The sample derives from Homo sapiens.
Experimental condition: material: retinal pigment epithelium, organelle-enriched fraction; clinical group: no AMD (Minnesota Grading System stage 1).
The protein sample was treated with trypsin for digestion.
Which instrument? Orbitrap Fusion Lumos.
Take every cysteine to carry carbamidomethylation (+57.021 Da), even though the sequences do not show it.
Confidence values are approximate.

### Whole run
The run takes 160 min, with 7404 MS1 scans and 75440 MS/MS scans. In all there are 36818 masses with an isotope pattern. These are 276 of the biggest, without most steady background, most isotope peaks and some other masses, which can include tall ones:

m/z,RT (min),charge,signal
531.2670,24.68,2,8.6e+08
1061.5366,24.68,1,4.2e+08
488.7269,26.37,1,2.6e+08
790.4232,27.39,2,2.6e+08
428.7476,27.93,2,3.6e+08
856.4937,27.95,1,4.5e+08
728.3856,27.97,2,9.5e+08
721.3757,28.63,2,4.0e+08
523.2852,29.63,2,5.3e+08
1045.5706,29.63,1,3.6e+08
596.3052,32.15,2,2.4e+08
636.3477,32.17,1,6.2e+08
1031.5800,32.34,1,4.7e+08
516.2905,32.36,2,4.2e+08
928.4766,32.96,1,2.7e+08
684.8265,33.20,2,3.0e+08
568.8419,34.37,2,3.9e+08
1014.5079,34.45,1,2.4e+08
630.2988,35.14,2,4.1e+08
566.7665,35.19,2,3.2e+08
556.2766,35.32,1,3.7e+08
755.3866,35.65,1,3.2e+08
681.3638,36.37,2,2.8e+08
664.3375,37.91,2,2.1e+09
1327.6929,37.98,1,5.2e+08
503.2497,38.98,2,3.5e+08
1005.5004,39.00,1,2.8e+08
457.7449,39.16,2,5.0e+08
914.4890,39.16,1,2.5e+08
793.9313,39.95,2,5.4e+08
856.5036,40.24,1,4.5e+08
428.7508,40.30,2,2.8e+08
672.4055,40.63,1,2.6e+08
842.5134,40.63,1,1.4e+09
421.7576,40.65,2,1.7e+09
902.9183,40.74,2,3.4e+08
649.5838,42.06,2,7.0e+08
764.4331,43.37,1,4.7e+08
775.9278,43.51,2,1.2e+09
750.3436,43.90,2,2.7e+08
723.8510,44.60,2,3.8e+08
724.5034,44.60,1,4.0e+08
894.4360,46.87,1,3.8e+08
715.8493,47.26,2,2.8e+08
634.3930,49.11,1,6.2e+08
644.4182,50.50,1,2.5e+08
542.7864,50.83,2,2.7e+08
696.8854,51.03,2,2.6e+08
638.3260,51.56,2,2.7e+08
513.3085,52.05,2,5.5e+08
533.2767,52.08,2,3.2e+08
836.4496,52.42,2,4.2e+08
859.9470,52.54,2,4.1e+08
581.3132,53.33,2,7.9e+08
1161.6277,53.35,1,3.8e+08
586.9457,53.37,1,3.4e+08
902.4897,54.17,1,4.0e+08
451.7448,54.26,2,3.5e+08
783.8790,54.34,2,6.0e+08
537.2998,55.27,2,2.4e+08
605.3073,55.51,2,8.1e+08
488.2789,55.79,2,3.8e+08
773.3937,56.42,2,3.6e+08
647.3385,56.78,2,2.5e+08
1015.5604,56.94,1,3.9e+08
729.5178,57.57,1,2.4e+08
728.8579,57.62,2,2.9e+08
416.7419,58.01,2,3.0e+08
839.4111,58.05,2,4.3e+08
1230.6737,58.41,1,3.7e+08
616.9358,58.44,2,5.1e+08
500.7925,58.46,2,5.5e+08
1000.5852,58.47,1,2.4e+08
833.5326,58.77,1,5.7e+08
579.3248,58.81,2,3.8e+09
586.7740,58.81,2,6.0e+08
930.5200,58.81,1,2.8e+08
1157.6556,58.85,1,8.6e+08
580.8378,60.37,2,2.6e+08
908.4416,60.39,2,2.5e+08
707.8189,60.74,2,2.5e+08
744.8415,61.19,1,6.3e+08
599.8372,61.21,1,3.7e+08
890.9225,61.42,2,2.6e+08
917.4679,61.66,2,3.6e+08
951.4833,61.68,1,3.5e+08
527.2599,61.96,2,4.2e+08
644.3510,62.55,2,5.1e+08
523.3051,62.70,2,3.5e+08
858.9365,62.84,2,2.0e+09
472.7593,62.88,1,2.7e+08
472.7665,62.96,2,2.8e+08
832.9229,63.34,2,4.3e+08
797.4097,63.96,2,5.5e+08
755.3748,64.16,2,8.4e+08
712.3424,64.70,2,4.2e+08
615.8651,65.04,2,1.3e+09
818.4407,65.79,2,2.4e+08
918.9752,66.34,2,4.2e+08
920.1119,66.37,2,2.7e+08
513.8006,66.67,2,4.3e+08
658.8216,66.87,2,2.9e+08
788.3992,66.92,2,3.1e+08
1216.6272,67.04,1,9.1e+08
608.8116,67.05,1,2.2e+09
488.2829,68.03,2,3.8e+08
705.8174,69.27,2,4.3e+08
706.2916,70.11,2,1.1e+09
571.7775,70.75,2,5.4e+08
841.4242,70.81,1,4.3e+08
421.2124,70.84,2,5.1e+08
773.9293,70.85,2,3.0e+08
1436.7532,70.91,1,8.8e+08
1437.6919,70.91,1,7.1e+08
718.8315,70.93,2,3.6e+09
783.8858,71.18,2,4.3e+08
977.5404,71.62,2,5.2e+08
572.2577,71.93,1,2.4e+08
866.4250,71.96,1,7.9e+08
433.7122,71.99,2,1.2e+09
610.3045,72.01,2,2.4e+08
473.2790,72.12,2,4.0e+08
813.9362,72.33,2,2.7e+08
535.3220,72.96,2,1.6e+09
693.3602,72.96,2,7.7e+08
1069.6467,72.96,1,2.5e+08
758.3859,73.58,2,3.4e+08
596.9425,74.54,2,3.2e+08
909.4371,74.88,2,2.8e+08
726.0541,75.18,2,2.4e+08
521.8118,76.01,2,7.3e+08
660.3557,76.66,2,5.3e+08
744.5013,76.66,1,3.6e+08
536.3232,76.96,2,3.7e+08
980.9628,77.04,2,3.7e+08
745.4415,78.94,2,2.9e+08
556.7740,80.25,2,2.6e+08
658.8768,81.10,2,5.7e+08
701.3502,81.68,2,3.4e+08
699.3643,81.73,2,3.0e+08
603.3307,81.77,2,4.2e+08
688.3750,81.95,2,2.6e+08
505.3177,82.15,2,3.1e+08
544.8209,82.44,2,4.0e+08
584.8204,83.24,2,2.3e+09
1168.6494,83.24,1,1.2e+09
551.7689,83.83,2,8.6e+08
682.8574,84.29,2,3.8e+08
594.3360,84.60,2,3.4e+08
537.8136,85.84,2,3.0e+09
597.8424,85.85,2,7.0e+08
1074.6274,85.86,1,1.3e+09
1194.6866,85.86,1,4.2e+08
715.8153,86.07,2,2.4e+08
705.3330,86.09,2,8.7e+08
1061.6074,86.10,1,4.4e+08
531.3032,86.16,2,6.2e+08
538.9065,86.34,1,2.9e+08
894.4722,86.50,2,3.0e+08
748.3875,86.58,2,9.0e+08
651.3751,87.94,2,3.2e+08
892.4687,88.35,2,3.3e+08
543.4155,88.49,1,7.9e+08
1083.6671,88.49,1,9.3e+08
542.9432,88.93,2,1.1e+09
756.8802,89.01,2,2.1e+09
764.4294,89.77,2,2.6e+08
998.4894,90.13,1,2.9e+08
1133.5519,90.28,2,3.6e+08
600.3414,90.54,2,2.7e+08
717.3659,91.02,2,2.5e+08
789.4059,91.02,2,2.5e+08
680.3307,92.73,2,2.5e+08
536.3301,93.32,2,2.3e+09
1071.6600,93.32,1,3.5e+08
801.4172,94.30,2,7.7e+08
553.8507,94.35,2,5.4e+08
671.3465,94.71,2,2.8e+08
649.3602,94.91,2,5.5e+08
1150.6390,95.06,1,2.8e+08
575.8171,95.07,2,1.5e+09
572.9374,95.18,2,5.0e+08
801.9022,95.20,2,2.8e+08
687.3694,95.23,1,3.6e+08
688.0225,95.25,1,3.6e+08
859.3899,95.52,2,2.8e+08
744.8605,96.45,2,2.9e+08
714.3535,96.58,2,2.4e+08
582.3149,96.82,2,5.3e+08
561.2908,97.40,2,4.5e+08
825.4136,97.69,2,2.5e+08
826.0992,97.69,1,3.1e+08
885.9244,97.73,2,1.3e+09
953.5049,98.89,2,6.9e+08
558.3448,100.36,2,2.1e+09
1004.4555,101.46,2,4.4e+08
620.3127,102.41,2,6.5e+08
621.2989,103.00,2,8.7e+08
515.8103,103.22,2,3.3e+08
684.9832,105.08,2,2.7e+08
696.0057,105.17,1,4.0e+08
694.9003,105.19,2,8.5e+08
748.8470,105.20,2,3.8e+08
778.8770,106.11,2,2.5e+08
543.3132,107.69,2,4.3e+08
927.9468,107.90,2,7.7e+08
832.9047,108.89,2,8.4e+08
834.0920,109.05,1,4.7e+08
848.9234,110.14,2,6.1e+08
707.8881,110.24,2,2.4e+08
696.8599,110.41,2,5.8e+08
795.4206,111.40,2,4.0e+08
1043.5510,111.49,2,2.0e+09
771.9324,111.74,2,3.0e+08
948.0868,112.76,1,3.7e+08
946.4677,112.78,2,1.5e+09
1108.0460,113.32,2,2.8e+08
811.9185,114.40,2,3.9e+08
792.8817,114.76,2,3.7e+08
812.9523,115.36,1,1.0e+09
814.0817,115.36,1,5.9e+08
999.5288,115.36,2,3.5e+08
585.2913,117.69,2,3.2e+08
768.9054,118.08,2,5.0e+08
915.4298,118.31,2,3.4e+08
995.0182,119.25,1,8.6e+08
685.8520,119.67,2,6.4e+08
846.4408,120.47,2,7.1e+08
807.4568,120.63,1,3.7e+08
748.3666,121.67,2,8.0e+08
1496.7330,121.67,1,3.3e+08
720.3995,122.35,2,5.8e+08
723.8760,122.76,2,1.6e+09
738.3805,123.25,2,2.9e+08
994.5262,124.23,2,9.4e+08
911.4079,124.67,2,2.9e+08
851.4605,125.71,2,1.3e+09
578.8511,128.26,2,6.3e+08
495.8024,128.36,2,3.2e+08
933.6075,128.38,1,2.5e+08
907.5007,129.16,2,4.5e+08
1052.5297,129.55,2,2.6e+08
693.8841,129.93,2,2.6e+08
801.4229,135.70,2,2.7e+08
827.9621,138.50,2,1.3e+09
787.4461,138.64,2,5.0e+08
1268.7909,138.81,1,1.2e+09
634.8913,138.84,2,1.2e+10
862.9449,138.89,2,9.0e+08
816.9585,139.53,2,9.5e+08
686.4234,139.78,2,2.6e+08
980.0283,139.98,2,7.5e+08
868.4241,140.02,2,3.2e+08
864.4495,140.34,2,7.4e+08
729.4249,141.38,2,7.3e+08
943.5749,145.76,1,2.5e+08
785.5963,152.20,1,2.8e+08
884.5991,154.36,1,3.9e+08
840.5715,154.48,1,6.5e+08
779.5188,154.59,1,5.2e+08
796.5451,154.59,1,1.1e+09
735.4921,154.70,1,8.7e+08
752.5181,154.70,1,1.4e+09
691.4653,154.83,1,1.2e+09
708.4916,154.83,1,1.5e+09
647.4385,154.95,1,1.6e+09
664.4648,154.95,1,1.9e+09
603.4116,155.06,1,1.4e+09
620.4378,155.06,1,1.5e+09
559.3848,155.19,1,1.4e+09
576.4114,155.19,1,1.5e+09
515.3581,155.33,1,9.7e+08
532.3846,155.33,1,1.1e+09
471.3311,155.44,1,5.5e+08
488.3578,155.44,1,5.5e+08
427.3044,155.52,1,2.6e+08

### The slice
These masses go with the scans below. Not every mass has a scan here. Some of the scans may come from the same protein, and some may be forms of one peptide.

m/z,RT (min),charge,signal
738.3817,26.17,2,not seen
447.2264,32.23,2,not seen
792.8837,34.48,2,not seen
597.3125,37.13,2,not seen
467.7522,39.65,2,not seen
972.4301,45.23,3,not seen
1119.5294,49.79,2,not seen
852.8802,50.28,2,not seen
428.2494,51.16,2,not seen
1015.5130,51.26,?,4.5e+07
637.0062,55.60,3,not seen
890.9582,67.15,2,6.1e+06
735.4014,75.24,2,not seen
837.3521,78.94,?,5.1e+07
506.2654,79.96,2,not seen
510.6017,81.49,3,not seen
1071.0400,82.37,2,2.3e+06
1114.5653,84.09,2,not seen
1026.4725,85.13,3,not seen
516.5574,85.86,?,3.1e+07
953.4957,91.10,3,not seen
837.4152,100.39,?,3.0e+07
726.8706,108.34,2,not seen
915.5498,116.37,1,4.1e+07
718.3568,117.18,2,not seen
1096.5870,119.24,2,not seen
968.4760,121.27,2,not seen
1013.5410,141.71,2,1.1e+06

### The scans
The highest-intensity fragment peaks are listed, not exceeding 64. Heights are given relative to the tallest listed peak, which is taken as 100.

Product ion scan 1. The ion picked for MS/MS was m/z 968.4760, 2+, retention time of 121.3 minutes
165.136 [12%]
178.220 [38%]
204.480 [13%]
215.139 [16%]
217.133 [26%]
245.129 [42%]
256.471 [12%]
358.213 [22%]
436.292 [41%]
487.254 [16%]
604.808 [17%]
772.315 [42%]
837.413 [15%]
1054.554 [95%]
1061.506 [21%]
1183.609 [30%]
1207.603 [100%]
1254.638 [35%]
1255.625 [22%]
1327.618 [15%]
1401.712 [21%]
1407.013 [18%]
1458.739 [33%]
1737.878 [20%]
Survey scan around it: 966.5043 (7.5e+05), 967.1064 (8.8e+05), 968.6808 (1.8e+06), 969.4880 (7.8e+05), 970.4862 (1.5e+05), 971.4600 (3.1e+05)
Matches:
1. TATGFGFAEPYNLYGSLK: fairly confident
Source protein: Phosphatidylinositol 3-kinase regulatory subunit beta (PIK3R2, O00459)
Annotation:
- y9, 1054.554
- y10, 1183.609
- y11, 1254.638
- y12, 1401.712
- y13, 1458.739

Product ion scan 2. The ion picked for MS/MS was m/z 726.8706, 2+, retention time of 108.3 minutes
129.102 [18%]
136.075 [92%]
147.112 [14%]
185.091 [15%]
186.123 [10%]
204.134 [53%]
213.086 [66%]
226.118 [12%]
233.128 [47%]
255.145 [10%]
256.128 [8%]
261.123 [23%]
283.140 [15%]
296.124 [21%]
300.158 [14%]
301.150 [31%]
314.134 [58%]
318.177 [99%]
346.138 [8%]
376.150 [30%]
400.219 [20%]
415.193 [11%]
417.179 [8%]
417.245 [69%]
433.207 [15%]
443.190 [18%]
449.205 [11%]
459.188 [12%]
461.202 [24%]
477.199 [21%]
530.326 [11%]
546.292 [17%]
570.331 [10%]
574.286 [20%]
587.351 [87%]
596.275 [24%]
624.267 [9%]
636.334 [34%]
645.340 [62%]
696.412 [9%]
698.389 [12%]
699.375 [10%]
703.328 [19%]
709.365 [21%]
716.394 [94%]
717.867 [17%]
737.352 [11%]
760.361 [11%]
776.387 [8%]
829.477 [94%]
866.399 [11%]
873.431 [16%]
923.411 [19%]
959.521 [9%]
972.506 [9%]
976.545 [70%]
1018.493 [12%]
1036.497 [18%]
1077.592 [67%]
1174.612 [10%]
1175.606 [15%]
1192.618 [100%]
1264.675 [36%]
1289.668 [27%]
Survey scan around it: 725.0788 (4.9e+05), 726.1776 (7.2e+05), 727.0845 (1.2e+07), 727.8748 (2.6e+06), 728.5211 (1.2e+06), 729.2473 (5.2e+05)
Matches:
1. YPDTFLEGIVNGK: confident
Source protein: BTB/POZ domain-containing protein KCTD4 (KCTD4, Q8WVF5)
Annotation:
- y1-H2O, 129.102
- Imm-Y, 136.075
- y1, 147.112
- int(PD-CO), 185.091
- y2-H2O, 186.123
- y2, 204.134
- int(PD), 213.086
- a2, 233.128
- b2, 261.123
- int(PDT-H2O), 296.124
- int(LEG), 300.158
- y3-NH3, 301.150
- int(PDT), 314.134
- y3, 318.177
- b3, 376.150
- y4-NH3, 400.219
- y4, 417.245
- a4, 449.205
- b4-H2O, 459.188
- int(PDTF), 461.202
- b4, 477.199
- y5, 530.326
- int(PDTFL), 574.286
- y6, 587.351
- a5, 596.275
- b5, 624.267
- y12-H2O++, 636.334
- y12++, 645.340
- y7-H2O, 698.389
- int(PDTFLE), 703.328
- y7, 716.394
- precursor-H2O++, 717.867
- b6, 737.352
- y8, 829.477
- b7, 866.399
- b8, 923.411
- y9-NH3, 959.521
- y9, 976.545
- b9-H2O, 1018.493
- b9, 1036.497
- y10, 1077.592
- y11-H2O, 1174.612
- y11-H2O M+1, 1175.606
- y11, 1192.618
- y12, 1289.668

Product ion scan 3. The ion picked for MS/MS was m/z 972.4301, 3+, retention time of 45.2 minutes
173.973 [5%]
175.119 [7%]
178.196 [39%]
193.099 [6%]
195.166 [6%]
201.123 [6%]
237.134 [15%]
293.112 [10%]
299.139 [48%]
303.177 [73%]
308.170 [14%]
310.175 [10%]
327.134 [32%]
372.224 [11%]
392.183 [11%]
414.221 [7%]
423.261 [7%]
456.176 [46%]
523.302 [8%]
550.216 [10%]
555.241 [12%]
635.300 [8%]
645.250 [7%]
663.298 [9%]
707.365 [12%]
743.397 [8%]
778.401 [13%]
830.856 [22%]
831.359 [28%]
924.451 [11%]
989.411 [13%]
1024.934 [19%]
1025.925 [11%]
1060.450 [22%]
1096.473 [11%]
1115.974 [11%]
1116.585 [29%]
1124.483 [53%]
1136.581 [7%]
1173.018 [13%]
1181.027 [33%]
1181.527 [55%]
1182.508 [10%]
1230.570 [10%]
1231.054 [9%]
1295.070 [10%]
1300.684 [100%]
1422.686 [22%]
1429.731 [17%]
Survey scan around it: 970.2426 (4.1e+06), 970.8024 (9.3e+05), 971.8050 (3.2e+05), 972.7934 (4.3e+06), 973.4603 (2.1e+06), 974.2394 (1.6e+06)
Matches:
1. YYEVLGAAATTDYNNNHEGREEDQR: fairly confident
Source protein: Large proline-rich protein BAG6 (BAG6, P46379)
Annotation:
- y1, 175.119
- int(YE), 293.112
- a2, 299.139
- y2, 303.177
- b2, 327.134
- int(YEV), 392.183
- b3, 456.176
- b4, 555.241
- y13++, 830.856
- y13++ M+1, 831.359
- y16++, 989.411
- y17++, 1024.934
- y18++, 1060.450
- y20-NH3++, 1115.974
- y20++, 1124.483
- y21++, 1181.027
- y21++ M+1, 1181.527
- y22++, 1230.570
- y23++, 1295.070

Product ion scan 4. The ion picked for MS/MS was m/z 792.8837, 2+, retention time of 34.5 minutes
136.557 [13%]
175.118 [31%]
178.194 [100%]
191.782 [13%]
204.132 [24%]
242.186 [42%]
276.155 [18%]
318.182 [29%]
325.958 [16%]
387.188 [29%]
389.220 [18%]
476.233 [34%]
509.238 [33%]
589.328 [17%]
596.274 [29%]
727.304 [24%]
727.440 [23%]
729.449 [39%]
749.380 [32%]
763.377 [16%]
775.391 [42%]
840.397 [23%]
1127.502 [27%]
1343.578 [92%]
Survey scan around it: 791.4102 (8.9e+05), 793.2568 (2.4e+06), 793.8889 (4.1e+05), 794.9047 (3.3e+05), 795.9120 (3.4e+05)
Matches:
1. LKSEGETIMSSSMGK: confident
Source protein: Coatomer subunit delta (ARCN1, P48444)
Annotation:
- y2, 204.132
- b2, 242.186
- y5, 509.238
- y6, 596.274
- y7, 727.304
- y8, 840.397
- y11, 1127.502
- y13, 1343.578

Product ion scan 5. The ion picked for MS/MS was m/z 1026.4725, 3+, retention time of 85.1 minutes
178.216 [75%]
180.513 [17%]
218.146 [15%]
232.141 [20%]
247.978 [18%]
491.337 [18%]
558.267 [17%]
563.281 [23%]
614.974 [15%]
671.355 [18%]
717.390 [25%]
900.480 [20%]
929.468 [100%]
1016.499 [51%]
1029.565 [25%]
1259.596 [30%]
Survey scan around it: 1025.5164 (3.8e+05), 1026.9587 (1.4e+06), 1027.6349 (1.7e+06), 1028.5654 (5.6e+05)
Matches:
1. VATMLQQQYDPQSQAEDQSPDSGDLLGR: tentative
Source protein: KICSTOR complex protein SZT2 (SZT2, Q5T011), if the peptide is right
Annotation:
- y2, 232.141
- y7, 717.390
- y9, 929.468
- y10, 1016.499
- y12, 1259.596

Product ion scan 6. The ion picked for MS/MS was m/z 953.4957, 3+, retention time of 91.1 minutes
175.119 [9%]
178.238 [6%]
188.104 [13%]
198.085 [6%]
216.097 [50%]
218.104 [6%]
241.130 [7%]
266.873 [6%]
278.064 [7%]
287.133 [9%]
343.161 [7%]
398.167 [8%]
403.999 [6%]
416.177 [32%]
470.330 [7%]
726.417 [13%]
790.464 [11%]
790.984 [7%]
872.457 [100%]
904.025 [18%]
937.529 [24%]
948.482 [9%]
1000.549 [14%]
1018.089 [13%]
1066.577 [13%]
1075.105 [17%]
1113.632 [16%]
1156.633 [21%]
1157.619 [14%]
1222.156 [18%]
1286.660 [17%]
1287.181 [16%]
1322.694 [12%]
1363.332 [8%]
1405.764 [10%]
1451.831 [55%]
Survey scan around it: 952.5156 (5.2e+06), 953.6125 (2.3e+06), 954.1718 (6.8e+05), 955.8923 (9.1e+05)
Matches:
1. NTAEMYDNILNKPLQLKPNITNSAR: confident
Source protein: Serine/threonine-protein kinase Sgk1 (SGK1, O00141)
Annotation:
- y1, 175.119
- a2, 188.104
- b2-H2O, 198.085
- b2, 216.097
- b3, 287.133
- int(DNI), 343.161
- b4-H2O, 398.167
- b4, 416.177
- y13++, 726.417
- y14++, 790.464
- y8, 872.457
- y16++, 904.025
- y9, 1000.549
- y19-NH3++, 1066.577
- y19++, 1075.105
- y10, 1113.632
- y20++, 1156.633
- y21++, 1222.156
- y22++, 1286.660
- y13, 1451.831

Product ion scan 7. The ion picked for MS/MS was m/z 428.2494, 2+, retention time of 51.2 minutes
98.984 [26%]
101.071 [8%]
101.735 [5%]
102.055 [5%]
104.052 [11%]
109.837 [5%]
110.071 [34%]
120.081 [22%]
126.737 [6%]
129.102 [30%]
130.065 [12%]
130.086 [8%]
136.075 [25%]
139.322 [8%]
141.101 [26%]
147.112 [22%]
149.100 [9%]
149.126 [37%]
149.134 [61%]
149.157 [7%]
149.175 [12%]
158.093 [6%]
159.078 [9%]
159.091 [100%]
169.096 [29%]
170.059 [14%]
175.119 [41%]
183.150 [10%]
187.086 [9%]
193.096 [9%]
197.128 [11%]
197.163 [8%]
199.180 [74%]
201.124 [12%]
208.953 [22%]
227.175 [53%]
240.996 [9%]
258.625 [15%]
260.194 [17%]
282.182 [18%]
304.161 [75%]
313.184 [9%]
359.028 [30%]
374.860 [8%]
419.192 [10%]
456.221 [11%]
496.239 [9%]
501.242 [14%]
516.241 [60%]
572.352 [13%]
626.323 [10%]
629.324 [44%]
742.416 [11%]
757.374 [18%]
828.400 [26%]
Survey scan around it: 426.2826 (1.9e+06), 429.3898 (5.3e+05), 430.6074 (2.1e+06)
Matches:
1. LLLPDER: confident
Source protein: Equilibrative nucleoside transporter 4 (SLC29A4, Q7RTT9)
Annotation:
- Imm-E, 102.055
- y1-NH3, 158.093
- y1, 175.119
- a2, 199.180
- b2, 227.175
- y4++, 258.625
- y2, 304.161
- y3, 419.192
- y4, 516.241
- y5, 629.324

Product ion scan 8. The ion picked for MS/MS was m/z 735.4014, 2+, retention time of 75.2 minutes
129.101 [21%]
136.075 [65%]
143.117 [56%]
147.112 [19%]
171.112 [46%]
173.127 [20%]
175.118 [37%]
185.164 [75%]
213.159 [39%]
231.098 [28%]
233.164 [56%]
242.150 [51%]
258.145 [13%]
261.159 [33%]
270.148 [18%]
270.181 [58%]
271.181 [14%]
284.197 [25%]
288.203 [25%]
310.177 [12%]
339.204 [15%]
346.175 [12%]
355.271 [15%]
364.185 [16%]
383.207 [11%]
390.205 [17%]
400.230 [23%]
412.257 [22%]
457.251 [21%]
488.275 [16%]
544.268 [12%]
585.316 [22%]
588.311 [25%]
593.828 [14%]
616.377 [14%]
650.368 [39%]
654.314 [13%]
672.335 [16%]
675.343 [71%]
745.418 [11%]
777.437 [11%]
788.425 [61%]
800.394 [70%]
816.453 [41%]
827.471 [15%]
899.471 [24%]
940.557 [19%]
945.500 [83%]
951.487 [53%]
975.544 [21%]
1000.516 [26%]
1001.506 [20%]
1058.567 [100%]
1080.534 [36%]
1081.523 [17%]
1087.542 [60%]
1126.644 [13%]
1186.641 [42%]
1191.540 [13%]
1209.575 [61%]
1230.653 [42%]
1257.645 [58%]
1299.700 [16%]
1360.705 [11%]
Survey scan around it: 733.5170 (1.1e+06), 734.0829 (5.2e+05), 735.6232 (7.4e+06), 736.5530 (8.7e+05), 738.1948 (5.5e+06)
Matches:
1. IVGLSTVGAGAYAYK: confident
Source protein: Apoptosis-inducing factor 1, mitochondrial (AIFM1, O95831)
Annotation:
- y1-H2O, 129.101
- Imm-Y, 136.075
- y1, 147.112
- a2, 185.164
- b2, 213.159
- int(GLS), 258.145
- b3, 270.181
- y2, 310.177
- y3-NH3, 364.185
- y6, 672.335
- y8, 800.394
- y9, 899.471
- y10, 1000.516
- y11, 1087.542
- y13, 1257.645

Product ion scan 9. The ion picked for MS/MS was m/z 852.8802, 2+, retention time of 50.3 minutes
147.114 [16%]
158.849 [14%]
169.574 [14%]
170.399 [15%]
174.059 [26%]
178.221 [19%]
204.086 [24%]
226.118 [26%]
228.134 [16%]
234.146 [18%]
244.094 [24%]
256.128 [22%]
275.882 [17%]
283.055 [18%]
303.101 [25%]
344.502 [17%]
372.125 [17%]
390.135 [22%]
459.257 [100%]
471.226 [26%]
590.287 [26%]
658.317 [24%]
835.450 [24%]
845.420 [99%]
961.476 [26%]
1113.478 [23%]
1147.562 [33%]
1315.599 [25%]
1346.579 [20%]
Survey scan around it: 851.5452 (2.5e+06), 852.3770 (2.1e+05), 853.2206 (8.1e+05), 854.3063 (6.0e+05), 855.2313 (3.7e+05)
Matches:
1. [+42.0106]-MESPASSQPASMPQSK: confident
Source protein: Dual specificity mitogen-activated protein kinase kinase 3 (MAP2K3, P46734)
Annotation:
- y1, 147.114
- b1, 174.059
- int(QP), 226.118
- y2, 234.146
- int(SPA), 256.128
- b2, 303.101
- b3-H2O, 372.125
- b3, 390.135
- y4, 459.257
- y13++, 658.317
- y8, 845.420
- y11, 1147.562

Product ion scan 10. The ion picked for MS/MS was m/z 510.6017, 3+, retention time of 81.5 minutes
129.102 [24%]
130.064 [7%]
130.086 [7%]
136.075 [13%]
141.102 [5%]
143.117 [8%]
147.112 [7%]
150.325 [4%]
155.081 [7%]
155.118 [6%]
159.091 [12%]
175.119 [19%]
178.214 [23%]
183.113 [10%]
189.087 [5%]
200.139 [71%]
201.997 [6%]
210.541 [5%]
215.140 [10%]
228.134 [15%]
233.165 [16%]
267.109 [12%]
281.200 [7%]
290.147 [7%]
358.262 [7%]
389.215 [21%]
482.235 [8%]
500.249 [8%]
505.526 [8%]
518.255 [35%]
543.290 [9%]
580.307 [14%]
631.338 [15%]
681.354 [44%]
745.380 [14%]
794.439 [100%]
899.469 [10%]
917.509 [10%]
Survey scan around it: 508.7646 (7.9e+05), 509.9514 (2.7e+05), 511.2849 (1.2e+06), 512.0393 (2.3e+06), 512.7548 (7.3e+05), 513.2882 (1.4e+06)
Matches:
1. LKDWIENLEVDR: confident
Source protein: Cholesterol transporter ABCA5 (ABCA5, Q8WWZ7)
Annotation:
- Imm-W, 159.091
- y1, 175.119
- y2, 290.147
- y3, 389.215
- y4-H2O, 500.249
- y4, 518.255
- b4, 543.290
- y5, 631.338
- y6, 745.380
- b7, 899.469

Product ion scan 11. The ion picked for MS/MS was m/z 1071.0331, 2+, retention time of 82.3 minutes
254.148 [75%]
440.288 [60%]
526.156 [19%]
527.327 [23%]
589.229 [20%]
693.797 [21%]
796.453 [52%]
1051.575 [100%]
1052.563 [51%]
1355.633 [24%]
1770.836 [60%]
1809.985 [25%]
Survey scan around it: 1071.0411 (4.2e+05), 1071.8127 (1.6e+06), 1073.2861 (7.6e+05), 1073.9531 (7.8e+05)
Matches:
1. LSAVPTSMGDMPSAPATSPPVK: tentative
Source protein: Katanin-interacting protein (KATNIP, O60303), if the peptide is right
Annotation:
- b3-H2O, 254.148
- y4, 440.288
- int(PTSMGD), 589.229
- y8, 796.453
- y11, 1051.575
- y18, 1770.836

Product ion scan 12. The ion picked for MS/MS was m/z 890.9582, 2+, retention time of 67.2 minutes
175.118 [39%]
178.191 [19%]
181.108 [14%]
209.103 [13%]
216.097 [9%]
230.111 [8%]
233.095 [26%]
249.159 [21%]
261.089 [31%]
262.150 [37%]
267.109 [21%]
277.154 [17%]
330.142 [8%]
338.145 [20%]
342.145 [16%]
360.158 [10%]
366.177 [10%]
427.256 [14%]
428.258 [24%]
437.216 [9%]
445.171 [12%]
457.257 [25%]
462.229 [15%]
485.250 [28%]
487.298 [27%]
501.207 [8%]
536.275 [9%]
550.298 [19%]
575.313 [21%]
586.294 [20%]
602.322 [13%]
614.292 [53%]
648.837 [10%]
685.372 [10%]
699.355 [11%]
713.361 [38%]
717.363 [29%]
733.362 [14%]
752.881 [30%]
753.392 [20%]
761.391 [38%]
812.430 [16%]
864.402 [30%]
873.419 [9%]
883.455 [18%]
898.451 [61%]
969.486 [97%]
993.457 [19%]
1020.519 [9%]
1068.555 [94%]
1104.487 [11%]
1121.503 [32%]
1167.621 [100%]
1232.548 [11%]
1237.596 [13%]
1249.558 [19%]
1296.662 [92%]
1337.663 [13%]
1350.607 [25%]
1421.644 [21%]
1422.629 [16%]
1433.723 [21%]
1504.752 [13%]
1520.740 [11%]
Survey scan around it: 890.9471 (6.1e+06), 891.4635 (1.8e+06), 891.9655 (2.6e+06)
Matches:
1. LYAHEVVAHWIAESR: confident
Source protein: Acyl-CoA dehydrogenase family member 11 (ACAD11, Q709F0)
Annotation:
- y1, 175.118
- int(AH-CO), 181.108
- int(AH), 209.103
- a2, 249.159
- y2, 262.150
- int(HE), 267.109
- b2, 277.154
- int(AHE), 338.145
- int(HEV), 366.177
- int(AHEV), 437.216
- a4, 457.257
- y4, 462.229
- b4, 485.250
- int(YAHE), 501.207
- y5, 575.313
- a5, 586.294
- b5, 614.292
- y11++, 648.837
- b6, 713.361
- y12++, 717.363
- y13++, 752.881
- y6, 761.391
- b7, 812.430
- y7, 898.451
- y8, 969.486
- b9, 1020.519
- y9, 1068.555
- y10, 1167.621
- y11, 1296.662
- y12, 1433.723
- y13, 1504.752
Probable co-eluting peptide: EMVATQQEMMDAQLR [z=2] - b2 261.089, b3 360.158, y4 487.298, y5 602.322, y6 733.362, y7 864.402, y9 1121.503, y10 1249.558, y11 1350.607, y12 1421.644

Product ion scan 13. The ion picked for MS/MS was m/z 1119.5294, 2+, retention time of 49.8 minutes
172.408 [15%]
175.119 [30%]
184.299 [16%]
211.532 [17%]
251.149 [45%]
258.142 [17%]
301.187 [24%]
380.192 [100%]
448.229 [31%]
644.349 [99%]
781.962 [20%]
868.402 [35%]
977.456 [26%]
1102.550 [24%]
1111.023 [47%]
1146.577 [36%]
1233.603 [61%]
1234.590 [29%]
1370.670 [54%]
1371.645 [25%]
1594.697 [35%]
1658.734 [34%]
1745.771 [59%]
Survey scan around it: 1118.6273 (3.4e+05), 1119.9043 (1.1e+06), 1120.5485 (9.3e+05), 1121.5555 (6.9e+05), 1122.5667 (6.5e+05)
Matches:
1. IHEISCGAHSTQCIPVSWR: confident
Source protein: Very low-density lipoprotein receptor (VLDLR, P98155)
Annotation:
- y1, 175.119
- b2, 251.149
- b3, 380.192
- y3, 448.229
- y5, 644.349
- b8, 868.402
- precursor-NH3++, 1111.023
- y9, 1146.577
- y10, 1233.603
- y11, 1370.670
- b14, 1594.697
- y14, 1658.734
- y15, 1745.771

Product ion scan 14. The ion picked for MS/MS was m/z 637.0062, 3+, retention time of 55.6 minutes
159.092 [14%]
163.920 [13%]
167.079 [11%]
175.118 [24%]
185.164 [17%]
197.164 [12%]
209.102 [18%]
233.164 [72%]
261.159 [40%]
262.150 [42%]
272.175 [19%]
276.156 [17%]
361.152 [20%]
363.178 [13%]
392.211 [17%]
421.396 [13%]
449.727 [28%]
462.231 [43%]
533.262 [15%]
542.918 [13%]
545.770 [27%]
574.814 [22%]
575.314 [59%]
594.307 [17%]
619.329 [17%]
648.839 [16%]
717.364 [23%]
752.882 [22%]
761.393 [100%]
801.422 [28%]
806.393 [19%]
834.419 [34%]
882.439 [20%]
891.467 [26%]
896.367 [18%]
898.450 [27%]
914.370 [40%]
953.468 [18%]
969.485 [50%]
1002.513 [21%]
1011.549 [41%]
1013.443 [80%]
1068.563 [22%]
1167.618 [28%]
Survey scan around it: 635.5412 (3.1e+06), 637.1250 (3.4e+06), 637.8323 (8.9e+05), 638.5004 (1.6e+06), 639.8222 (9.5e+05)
Relative to scan 12, this peptide measures about 128.09 Da heavier. The peaks in common include scan 12's y6, y7, y8, y9, y10, y11++, y12++ and y13++.
Matches:
1. KLYAHEVVAHWIAESR: confident
Source protein: Acyl-CoA dehydrogenase family member 11 (ACAD11, Q709F0)
Annotation:
- Imm-W, 159.092
- y1, 175.118
- int(AH), 209.102
- y2, 262.150
- b6-NH3++, 363.178
- y7++, 449.727
- y4, 462.231
- b10++, 574.814
- y5, 575.314
- y15+++, 594.307
- y11++, 648.839
- y12++, 717.364
- y13++, 752.882
- y6, 761.393
- y14++, 834.419
- y15-NH3++, 882.439
- y7, 898.450
- y8, 969.485
- b9, 1011.549
- y9, 1068.563
- y10, 1167.618

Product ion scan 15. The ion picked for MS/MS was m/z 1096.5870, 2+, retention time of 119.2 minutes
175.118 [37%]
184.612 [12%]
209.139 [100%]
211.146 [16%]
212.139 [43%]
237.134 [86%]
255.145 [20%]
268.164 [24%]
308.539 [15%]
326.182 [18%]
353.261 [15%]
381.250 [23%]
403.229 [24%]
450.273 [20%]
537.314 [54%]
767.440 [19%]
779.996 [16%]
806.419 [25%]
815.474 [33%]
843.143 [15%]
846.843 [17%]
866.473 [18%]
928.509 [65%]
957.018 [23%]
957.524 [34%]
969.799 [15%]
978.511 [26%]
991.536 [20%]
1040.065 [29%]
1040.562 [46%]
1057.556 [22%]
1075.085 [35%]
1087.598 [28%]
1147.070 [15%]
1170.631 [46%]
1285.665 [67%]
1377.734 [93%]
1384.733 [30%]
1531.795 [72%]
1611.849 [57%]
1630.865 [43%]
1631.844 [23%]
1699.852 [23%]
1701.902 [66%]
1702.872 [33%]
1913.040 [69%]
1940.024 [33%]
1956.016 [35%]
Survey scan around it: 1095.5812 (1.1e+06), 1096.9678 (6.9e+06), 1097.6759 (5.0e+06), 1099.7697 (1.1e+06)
Matches:
1. HVPRAVFVDLEPTVIDEVR with an M+1 precursor: fairly confident
Source protein: Tubulin alpha-1A chain (TUBA1A, Q71U36) (or a close relative)
Annotation:
- y1, 175.118
- a2, 209.139
- b2, 237.134
- y3, 403.229
- y8, 928.509
- y9, 1057.556
- y10, 1170.631
- y11, 1285.665
- y12, 1384.733
- y13, 1531.795
- y14, 1630.865
- y15, 1701.902

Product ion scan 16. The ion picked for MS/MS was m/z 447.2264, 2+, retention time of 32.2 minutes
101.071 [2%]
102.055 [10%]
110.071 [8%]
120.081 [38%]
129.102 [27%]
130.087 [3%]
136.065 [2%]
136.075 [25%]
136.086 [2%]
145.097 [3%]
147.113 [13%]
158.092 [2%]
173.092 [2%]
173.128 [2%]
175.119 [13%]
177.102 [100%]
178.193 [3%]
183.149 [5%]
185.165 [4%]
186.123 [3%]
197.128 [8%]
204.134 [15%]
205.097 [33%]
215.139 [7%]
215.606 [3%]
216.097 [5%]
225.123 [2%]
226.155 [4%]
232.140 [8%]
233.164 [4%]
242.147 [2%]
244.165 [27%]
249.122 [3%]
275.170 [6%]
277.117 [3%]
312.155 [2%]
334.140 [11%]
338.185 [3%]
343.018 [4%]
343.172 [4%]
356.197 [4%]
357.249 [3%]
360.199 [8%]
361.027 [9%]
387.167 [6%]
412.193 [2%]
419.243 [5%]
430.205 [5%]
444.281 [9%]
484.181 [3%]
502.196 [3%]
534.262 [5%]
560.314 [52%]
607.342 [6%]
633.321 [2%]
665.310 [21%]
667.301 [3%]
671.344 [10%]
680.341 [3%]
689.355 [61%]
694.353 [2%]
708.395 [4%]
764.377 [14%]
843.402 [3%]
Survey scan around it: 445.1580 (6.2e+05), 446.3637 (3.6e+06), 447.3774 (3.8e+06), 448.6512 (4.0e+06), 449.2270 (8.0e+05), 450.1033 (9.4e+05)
Matches:
1. GFEISQGR: confident
Source protein: Acyl-CoA dehydrogenase family member 11 (ACAD11, Q709F0)
Annotation:
- Imm-Q, 101.071
- Imm-E, 102.055
- Imm-F, 120.081
- y1-NH3, 158.092
- y1, 175.119
- a2, 177.102
- b2, 205.097
- y4-NH3++, 215.606
- int(SQ), 216.097
- y2, 232.140
- int(FE-CO), 249.122
- int(FE), 277.117
- b3, 334.140
- y3-NH3, 343.172
- y3, 360.199
- y4-NH3, 430.205
- y5, 560.314
- y6-H2O, 671.344
- y6, 689.355

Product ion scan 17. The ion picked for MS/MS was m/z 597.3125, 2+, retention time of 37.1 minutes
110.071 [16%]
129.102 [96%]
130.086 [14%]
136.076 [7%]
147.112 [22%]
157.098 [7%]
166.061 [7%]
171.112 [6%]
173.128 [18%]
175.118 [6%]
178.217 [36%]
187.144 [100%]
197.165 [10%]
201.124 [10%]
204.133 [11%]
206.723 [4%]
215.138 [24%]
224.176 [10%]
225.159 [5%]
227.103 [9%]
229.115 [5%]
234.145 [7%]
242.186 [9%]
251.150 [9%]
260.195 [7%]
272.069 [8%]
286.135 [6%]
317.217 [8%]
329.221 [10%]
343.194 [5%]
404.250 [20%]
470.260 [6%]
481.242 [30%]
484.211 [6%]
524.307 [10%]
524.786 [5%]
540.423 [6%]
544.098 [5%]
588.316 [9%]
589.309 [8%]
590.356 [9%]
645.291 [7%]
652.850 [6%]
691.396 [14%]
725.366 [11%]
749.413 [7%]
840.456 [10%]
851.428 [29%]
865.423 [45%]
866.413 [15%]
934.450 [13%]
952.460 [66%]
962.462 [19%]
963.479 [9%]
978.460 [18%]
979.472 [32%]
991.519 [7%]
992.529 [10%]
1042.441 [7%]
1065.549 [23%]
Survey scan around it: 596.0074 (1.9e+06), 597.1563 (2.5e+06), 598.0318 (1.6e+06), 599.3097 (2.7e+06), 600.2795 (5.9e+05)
Matches:
1. TLQCTSVSLGK: confident
Source protein: Leucine-rich repeat, immunoglobulin-like domain and transmembrane domain-containing protein 2 (LRIT2, A6NDA9)
Annotation:
- y1-H2O, 129.102
- y1-NH3, 130.086
- y1, 147.112
- a2, 187.144
- y2, 204.133
- b2, 215.138
- y3, 317.217
- b3, 343.194
- y4, 404.250
- y9-H2O++, 481.242
- precursor-H2O++, 588.316
- y6, 590.356
- y7, 691.396
- y8, 851.428
- y9-NH3, 962.462
- y9, 979.472

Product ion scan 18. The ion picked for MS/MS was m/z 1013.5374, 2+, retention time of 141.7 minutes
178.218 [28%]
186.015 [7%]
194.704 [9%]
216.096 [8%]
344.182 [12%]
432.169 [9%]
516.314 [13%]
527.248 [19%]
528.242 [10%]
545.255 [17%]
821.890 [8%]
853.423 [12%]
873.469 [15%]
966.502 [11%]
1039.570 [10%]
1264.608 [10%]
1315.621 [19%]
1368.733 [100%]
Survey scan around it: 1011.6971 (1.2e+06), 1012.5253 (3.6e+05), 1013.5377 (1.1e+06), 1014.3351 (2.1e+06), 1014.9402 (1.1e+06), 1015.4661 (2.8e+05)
Matches:
1. ISNTELPGDILDELLQQK: tentative
Source protein: Katanin-interacting protein (KATNIP, O60303), if the peptide is right
Annotation:
- int(NT), 216.096
- int(TEL), 344.182
- y4, 516.314
- b5-H2O, 527.248
- b5, 545.255
- y7, 873.469
- y12, 1368.733

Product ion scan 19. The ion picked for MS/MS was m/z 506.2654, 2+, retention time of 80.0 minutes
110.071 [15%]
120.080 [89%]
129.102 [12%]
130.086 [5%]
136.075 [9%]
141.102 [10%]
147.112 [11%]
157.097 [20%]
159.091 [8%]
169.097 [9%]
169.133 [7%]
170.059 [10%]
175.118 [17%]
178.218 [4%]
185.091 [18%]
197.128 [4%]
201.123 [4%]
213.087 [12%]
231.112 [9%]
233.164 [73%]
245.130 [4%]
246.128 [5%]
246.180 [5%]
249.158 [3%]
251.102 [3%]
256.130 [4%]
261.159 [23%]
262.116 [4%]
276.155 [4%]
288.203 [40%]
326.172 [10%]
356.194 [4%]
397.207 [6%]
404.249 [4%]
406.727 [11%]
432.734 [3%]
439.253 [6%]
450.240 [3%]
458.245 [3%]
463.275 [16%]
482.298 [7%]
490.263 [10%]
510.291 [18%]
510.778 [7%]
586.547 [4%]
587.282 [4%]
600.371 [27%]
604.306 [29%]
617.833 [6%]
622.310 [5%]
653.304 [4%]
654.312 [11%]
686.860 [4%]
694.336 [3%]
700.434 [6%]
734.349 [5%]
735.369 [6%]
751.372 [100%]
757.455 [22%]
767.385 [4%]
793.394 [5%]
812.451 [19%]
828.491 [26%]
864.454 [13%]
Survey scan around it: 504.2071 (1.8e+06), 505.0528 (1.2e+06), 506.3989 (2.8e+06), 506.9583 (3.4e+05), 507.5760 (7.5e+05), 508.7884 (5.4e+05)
Matches:
1. FLFNSDLR: confident
Source protein: Very low-density lipoprotein receptor (VLDLR, P98155)
Annotation:
- Imm-F, 120.080
- y1, 175.118
- a2, 233.164
- b2, 261.159
- int(FN), 262.116
- y2, 288.203
- y7++, 432.734
- y4, 490.263
- y5-NH3, 587.282
- y5, 604.306
- y6-NH3, 734.349
- y6, 751.372
- y7, 864.454

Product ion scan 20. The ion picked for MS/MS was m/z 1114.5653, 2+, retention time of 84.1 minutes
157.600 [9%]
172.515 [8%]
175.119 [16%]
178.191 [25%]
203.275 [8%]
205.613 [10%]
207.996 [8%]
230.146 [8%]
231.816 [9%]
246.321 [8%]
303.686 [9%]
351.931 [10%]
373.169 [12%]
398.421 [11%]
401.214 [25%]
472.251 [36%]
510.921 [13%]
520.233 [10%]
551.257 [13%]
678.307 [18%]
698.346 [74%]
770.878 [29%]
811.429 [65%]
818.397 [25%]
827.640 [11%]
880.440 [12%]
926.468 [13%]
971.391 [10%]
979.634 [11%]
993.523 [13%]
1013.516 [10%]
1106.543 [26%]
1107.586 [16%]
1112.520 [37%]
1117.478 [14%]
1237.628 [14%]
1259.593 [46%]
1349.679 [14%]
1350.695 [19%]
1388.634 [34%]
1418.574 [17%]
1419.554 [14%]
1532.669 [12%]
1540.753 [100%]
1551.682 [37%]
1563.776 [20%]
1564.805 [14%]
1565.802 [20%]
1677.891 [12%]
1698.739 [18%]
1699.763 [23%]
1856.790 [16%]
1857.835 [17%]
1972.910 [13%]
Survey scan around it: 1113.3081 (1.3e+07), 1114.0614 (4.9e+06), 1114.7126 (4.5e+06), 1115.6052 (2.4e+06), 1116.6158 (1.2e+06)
Matches:
1. NRDEVQALAFDEQRRPGAR: tentative
Source protein: Complement C1q tumor necrosis factor-related protein 4 (C1QTNF4, Q9BXJ3), if the peptide is right
Annotation:
- y1, 175.119
- b8, 926.468
- b11, 1259.593
- b12, 1388.634
Probable co-eluting peptide: KEDGTFYEFGEDIPEAPER [z=2] - b3 373.169, y3 401.214, y4 472.251, b6 678.307, y6 698.346, y7 811.429, y10 1112.520, b9 1117.478, b12 1418.574

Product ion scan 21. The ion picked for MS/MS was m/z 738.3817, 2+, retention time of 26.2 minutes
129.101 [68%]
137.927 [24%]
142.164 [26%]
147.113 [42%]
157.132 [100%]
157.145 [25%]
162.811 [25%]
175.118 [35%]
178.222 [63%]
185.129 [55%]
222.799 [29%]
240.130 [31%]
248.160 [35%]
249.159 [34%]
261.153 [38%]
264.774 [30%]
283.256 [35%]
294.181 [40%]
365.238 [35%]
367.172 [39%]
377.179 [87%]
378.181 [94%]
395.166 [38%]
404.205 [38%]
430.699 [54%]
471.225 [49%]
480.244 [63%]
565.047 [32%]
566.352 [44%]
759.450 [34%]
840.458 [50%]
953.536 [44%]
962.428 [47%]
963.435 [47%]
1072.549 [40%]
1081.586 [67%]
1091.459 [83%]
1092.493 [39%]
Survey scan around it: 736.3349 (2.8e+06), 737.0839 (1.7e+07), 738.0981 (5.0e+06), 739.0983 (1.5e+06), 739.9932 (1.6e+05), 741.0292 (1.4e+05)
Matches:
1. GEAHGALHSVIQEK: confident
Source protein: KICSTOR complex protein SZT2 (SZT2, Q5T011)
Annotation:
- y1-H2O, 129.101
- y1, 147.113
- a4, 367.172
- b8-H2O++, 378.181
- b4, 395.166
- b9++, 430.699
- b10-H2O++, 471.225
- b10++, 480.244
- y7, 840.458
- y8, 953.536
- b11, 1072.549
- y10, 1081.586

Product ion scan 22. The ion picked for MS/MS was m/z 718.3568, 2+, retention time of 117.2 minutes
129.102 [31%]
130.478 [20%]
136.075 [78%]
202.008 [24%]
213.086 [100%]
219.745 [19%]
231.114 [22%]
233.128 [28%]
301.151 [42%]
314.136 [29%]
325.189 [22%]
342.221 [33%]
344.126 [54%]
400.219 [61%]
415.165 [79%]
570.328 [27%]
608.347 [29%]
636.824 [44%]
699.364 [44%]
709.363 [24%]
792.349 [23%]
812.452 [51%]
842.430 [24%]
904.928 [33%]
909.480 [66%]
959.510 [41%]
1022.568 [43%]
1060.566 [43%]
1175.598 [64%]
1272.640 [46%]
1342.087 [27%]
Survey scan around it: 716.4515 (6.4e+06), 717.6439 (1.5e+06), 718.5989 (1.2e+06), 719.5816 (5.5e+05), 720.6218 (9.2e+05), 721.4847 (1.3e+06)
Relative to scan 2, this peptide measures about 17.03 Da lighter. Moved by the same mass: that scan's y3 to 301.151, y4 to 400.219, y6 to 570.328, y7 to 699.364, y8 to 812.452.
Matches:
1. YPDTFLEGIVN[-17.0265]GK: leaning
Source protein: BTB/POZ domain-containing protein KCTD4 (KCTD4, Q8WVF5), if the peptide is right
Annotation:
- y1-H2O, 129.102
- Imm-Y, 136.075
- int(PD), 213.086
- a2, 233.128
- y3, 301.151
- int(PDT), 314.136
- y4, 400.219
- y6, 570.328
- y12++, 636.824
- y7, 699.364
- precursor-H2O++, 709.363
- y8, 812.452
- y9, 959.510
- y10, 1060.566
- y11, 1175.598
- y12, 1272.640

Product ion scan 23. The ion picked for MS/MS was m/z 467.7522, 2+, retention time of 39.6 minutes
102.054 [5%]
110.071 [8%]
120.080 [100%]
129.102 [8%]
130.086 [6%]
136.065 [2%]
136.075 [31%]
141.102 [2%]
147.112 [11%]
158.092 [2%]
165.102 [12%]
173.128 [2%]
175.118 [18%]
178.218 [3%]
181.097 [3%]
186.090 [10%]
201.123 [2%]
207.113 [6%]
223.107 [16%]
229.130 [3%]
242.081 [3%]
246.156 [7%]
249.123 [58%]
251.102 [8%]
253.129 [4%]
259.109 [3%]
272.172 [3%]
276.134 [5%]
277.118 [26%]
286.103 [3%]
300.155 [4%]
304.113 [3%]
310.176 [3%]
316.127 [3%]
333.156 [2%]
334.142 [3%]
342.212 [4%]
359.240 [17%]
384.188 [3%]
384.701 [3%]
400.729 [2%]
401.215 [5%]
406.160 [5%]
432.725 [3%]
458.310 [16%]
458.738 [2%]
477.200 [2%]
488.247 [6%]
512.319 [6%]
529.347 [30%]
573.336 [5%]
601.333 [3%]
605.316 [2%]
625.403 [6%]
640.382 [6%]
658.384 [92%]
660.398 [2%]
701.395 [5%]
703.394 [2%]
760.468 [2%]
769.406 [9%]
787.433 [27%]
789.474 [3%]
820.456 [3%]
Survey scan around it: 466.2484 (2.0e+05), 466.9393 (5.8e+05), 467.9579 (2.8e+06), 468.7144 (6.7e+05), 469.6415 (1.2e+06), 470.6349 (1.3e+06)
Matches:
1. FEEAVIAR: confident
Source protein: Trafficking protein particle complex subunit 5 (TRAPPC5, Q8IUR0)
Annotation:
- Imm-E, 102.054
- Imm-F, 120.080
- y1-NH3, 158.092
- y1, 175.118
- y2-NH3, 229.130
- y2, 246.156
- a2, 249.123
- b2-H2O, 259.109
- b2, 277.118
- int(EAV), 300.155
- y3-NH3, 342.212
- y3, 359.240
- b3, 406.160
- y4, 458.310
- b4, 477.200
- y5-NH3, 512.319
- y5, 529.347
- y6-H2O, 640.382
- y6, 658.384
- y7-H2O, 769.406
- y7, 787.433

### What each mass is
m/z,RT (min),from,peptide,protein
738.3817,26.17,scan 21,GEAHGALHSVIQEK,SZT2
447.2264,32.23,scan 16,GFEISQGR,ACAD11
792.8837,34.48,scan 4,LKSEGETIMSSSMGK,ARCN1
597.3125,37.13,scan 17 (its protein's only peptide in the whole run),TLQCTSVSLGK,LRIT2 (rests on one peptide)
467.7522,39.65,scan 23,FEEAVIAR,TRAPPC5
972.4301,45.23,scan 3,YYEVLGAAATTDYNNNHEGREEDQR,BAG6
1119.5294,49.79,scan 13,IHEISCGAHSTQCIPVSWR,VLDLR
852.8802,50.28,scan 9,[+42.0106]-MESPASSQPASMPQSK,MAP2K3
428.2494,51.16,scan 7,LLLPDER,SLC29A4
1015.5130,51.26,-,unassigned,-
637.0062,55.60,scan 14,KLYAHEVVAHWIAESR,ACAD11
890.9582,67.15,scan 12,LYAHEVVAHWIAESR,ACAD11
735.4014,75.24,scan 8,IVGLSTVGAGAYAYK,AIFM1
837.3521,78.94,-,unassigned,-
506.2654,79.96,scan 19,FLFNSDLR,VLDLR
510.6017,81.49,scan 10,LKDWIENLEVDR,ABCA5
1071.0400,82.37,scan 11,LSAVPTSMGDMPSAPATSPPVK (uncertain),"KATNIP, if the peptide is right"
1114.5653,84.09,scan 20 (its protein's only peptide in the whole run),NRDEVQALAFDEQRRPGAR (uncertain),"C1QTNF4, if the peptide is right (rests on one peptide)"
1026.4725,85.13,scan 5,VATMLQQQYDPQSQAEDQSPDSGDLLGR (uncertain),"SZT2, if the peptide is right"
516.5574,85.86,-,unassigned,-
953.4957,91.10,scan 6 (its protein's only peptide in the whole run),NTAEMYDNILNKPLQLKPNITNSAR,SGK1 (rests on one peptide)
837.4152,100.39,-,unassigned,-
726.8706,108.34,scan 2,YPDTFLEGIVNGK,KCTD4
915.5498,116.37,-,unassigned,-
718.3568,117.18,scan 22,YPDTFLEGIVN[-17.0265]GK (uncertain),"KCTD4, if the peptide is right"
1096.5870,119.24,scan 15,HVPRAVFVDLEPTVIDEVR with an M+1 precursor,TUBA1A (or a close relative)
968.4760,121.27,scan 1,TATGFGFAEPYNLYGSLK,PIK3R2
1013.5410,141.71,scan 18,ISNTELPGDILDELLQQK (uncertain),"KATNIP, if the peptide is right"

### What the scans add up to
- Scans 12, 14 and 16: 3 peptides of Acyl-CoA dehydrogenase family member 11 (ACAD11, Q709F0). These scans cover residues 620-627 and 663-678 of its 780 residues.
- Scans 13 and 19: 2 peptides of Very low-density lipoprotein receptor (VLDLR, P98155). These scans cover residues 115-133 and 549-556 of its 873 residues.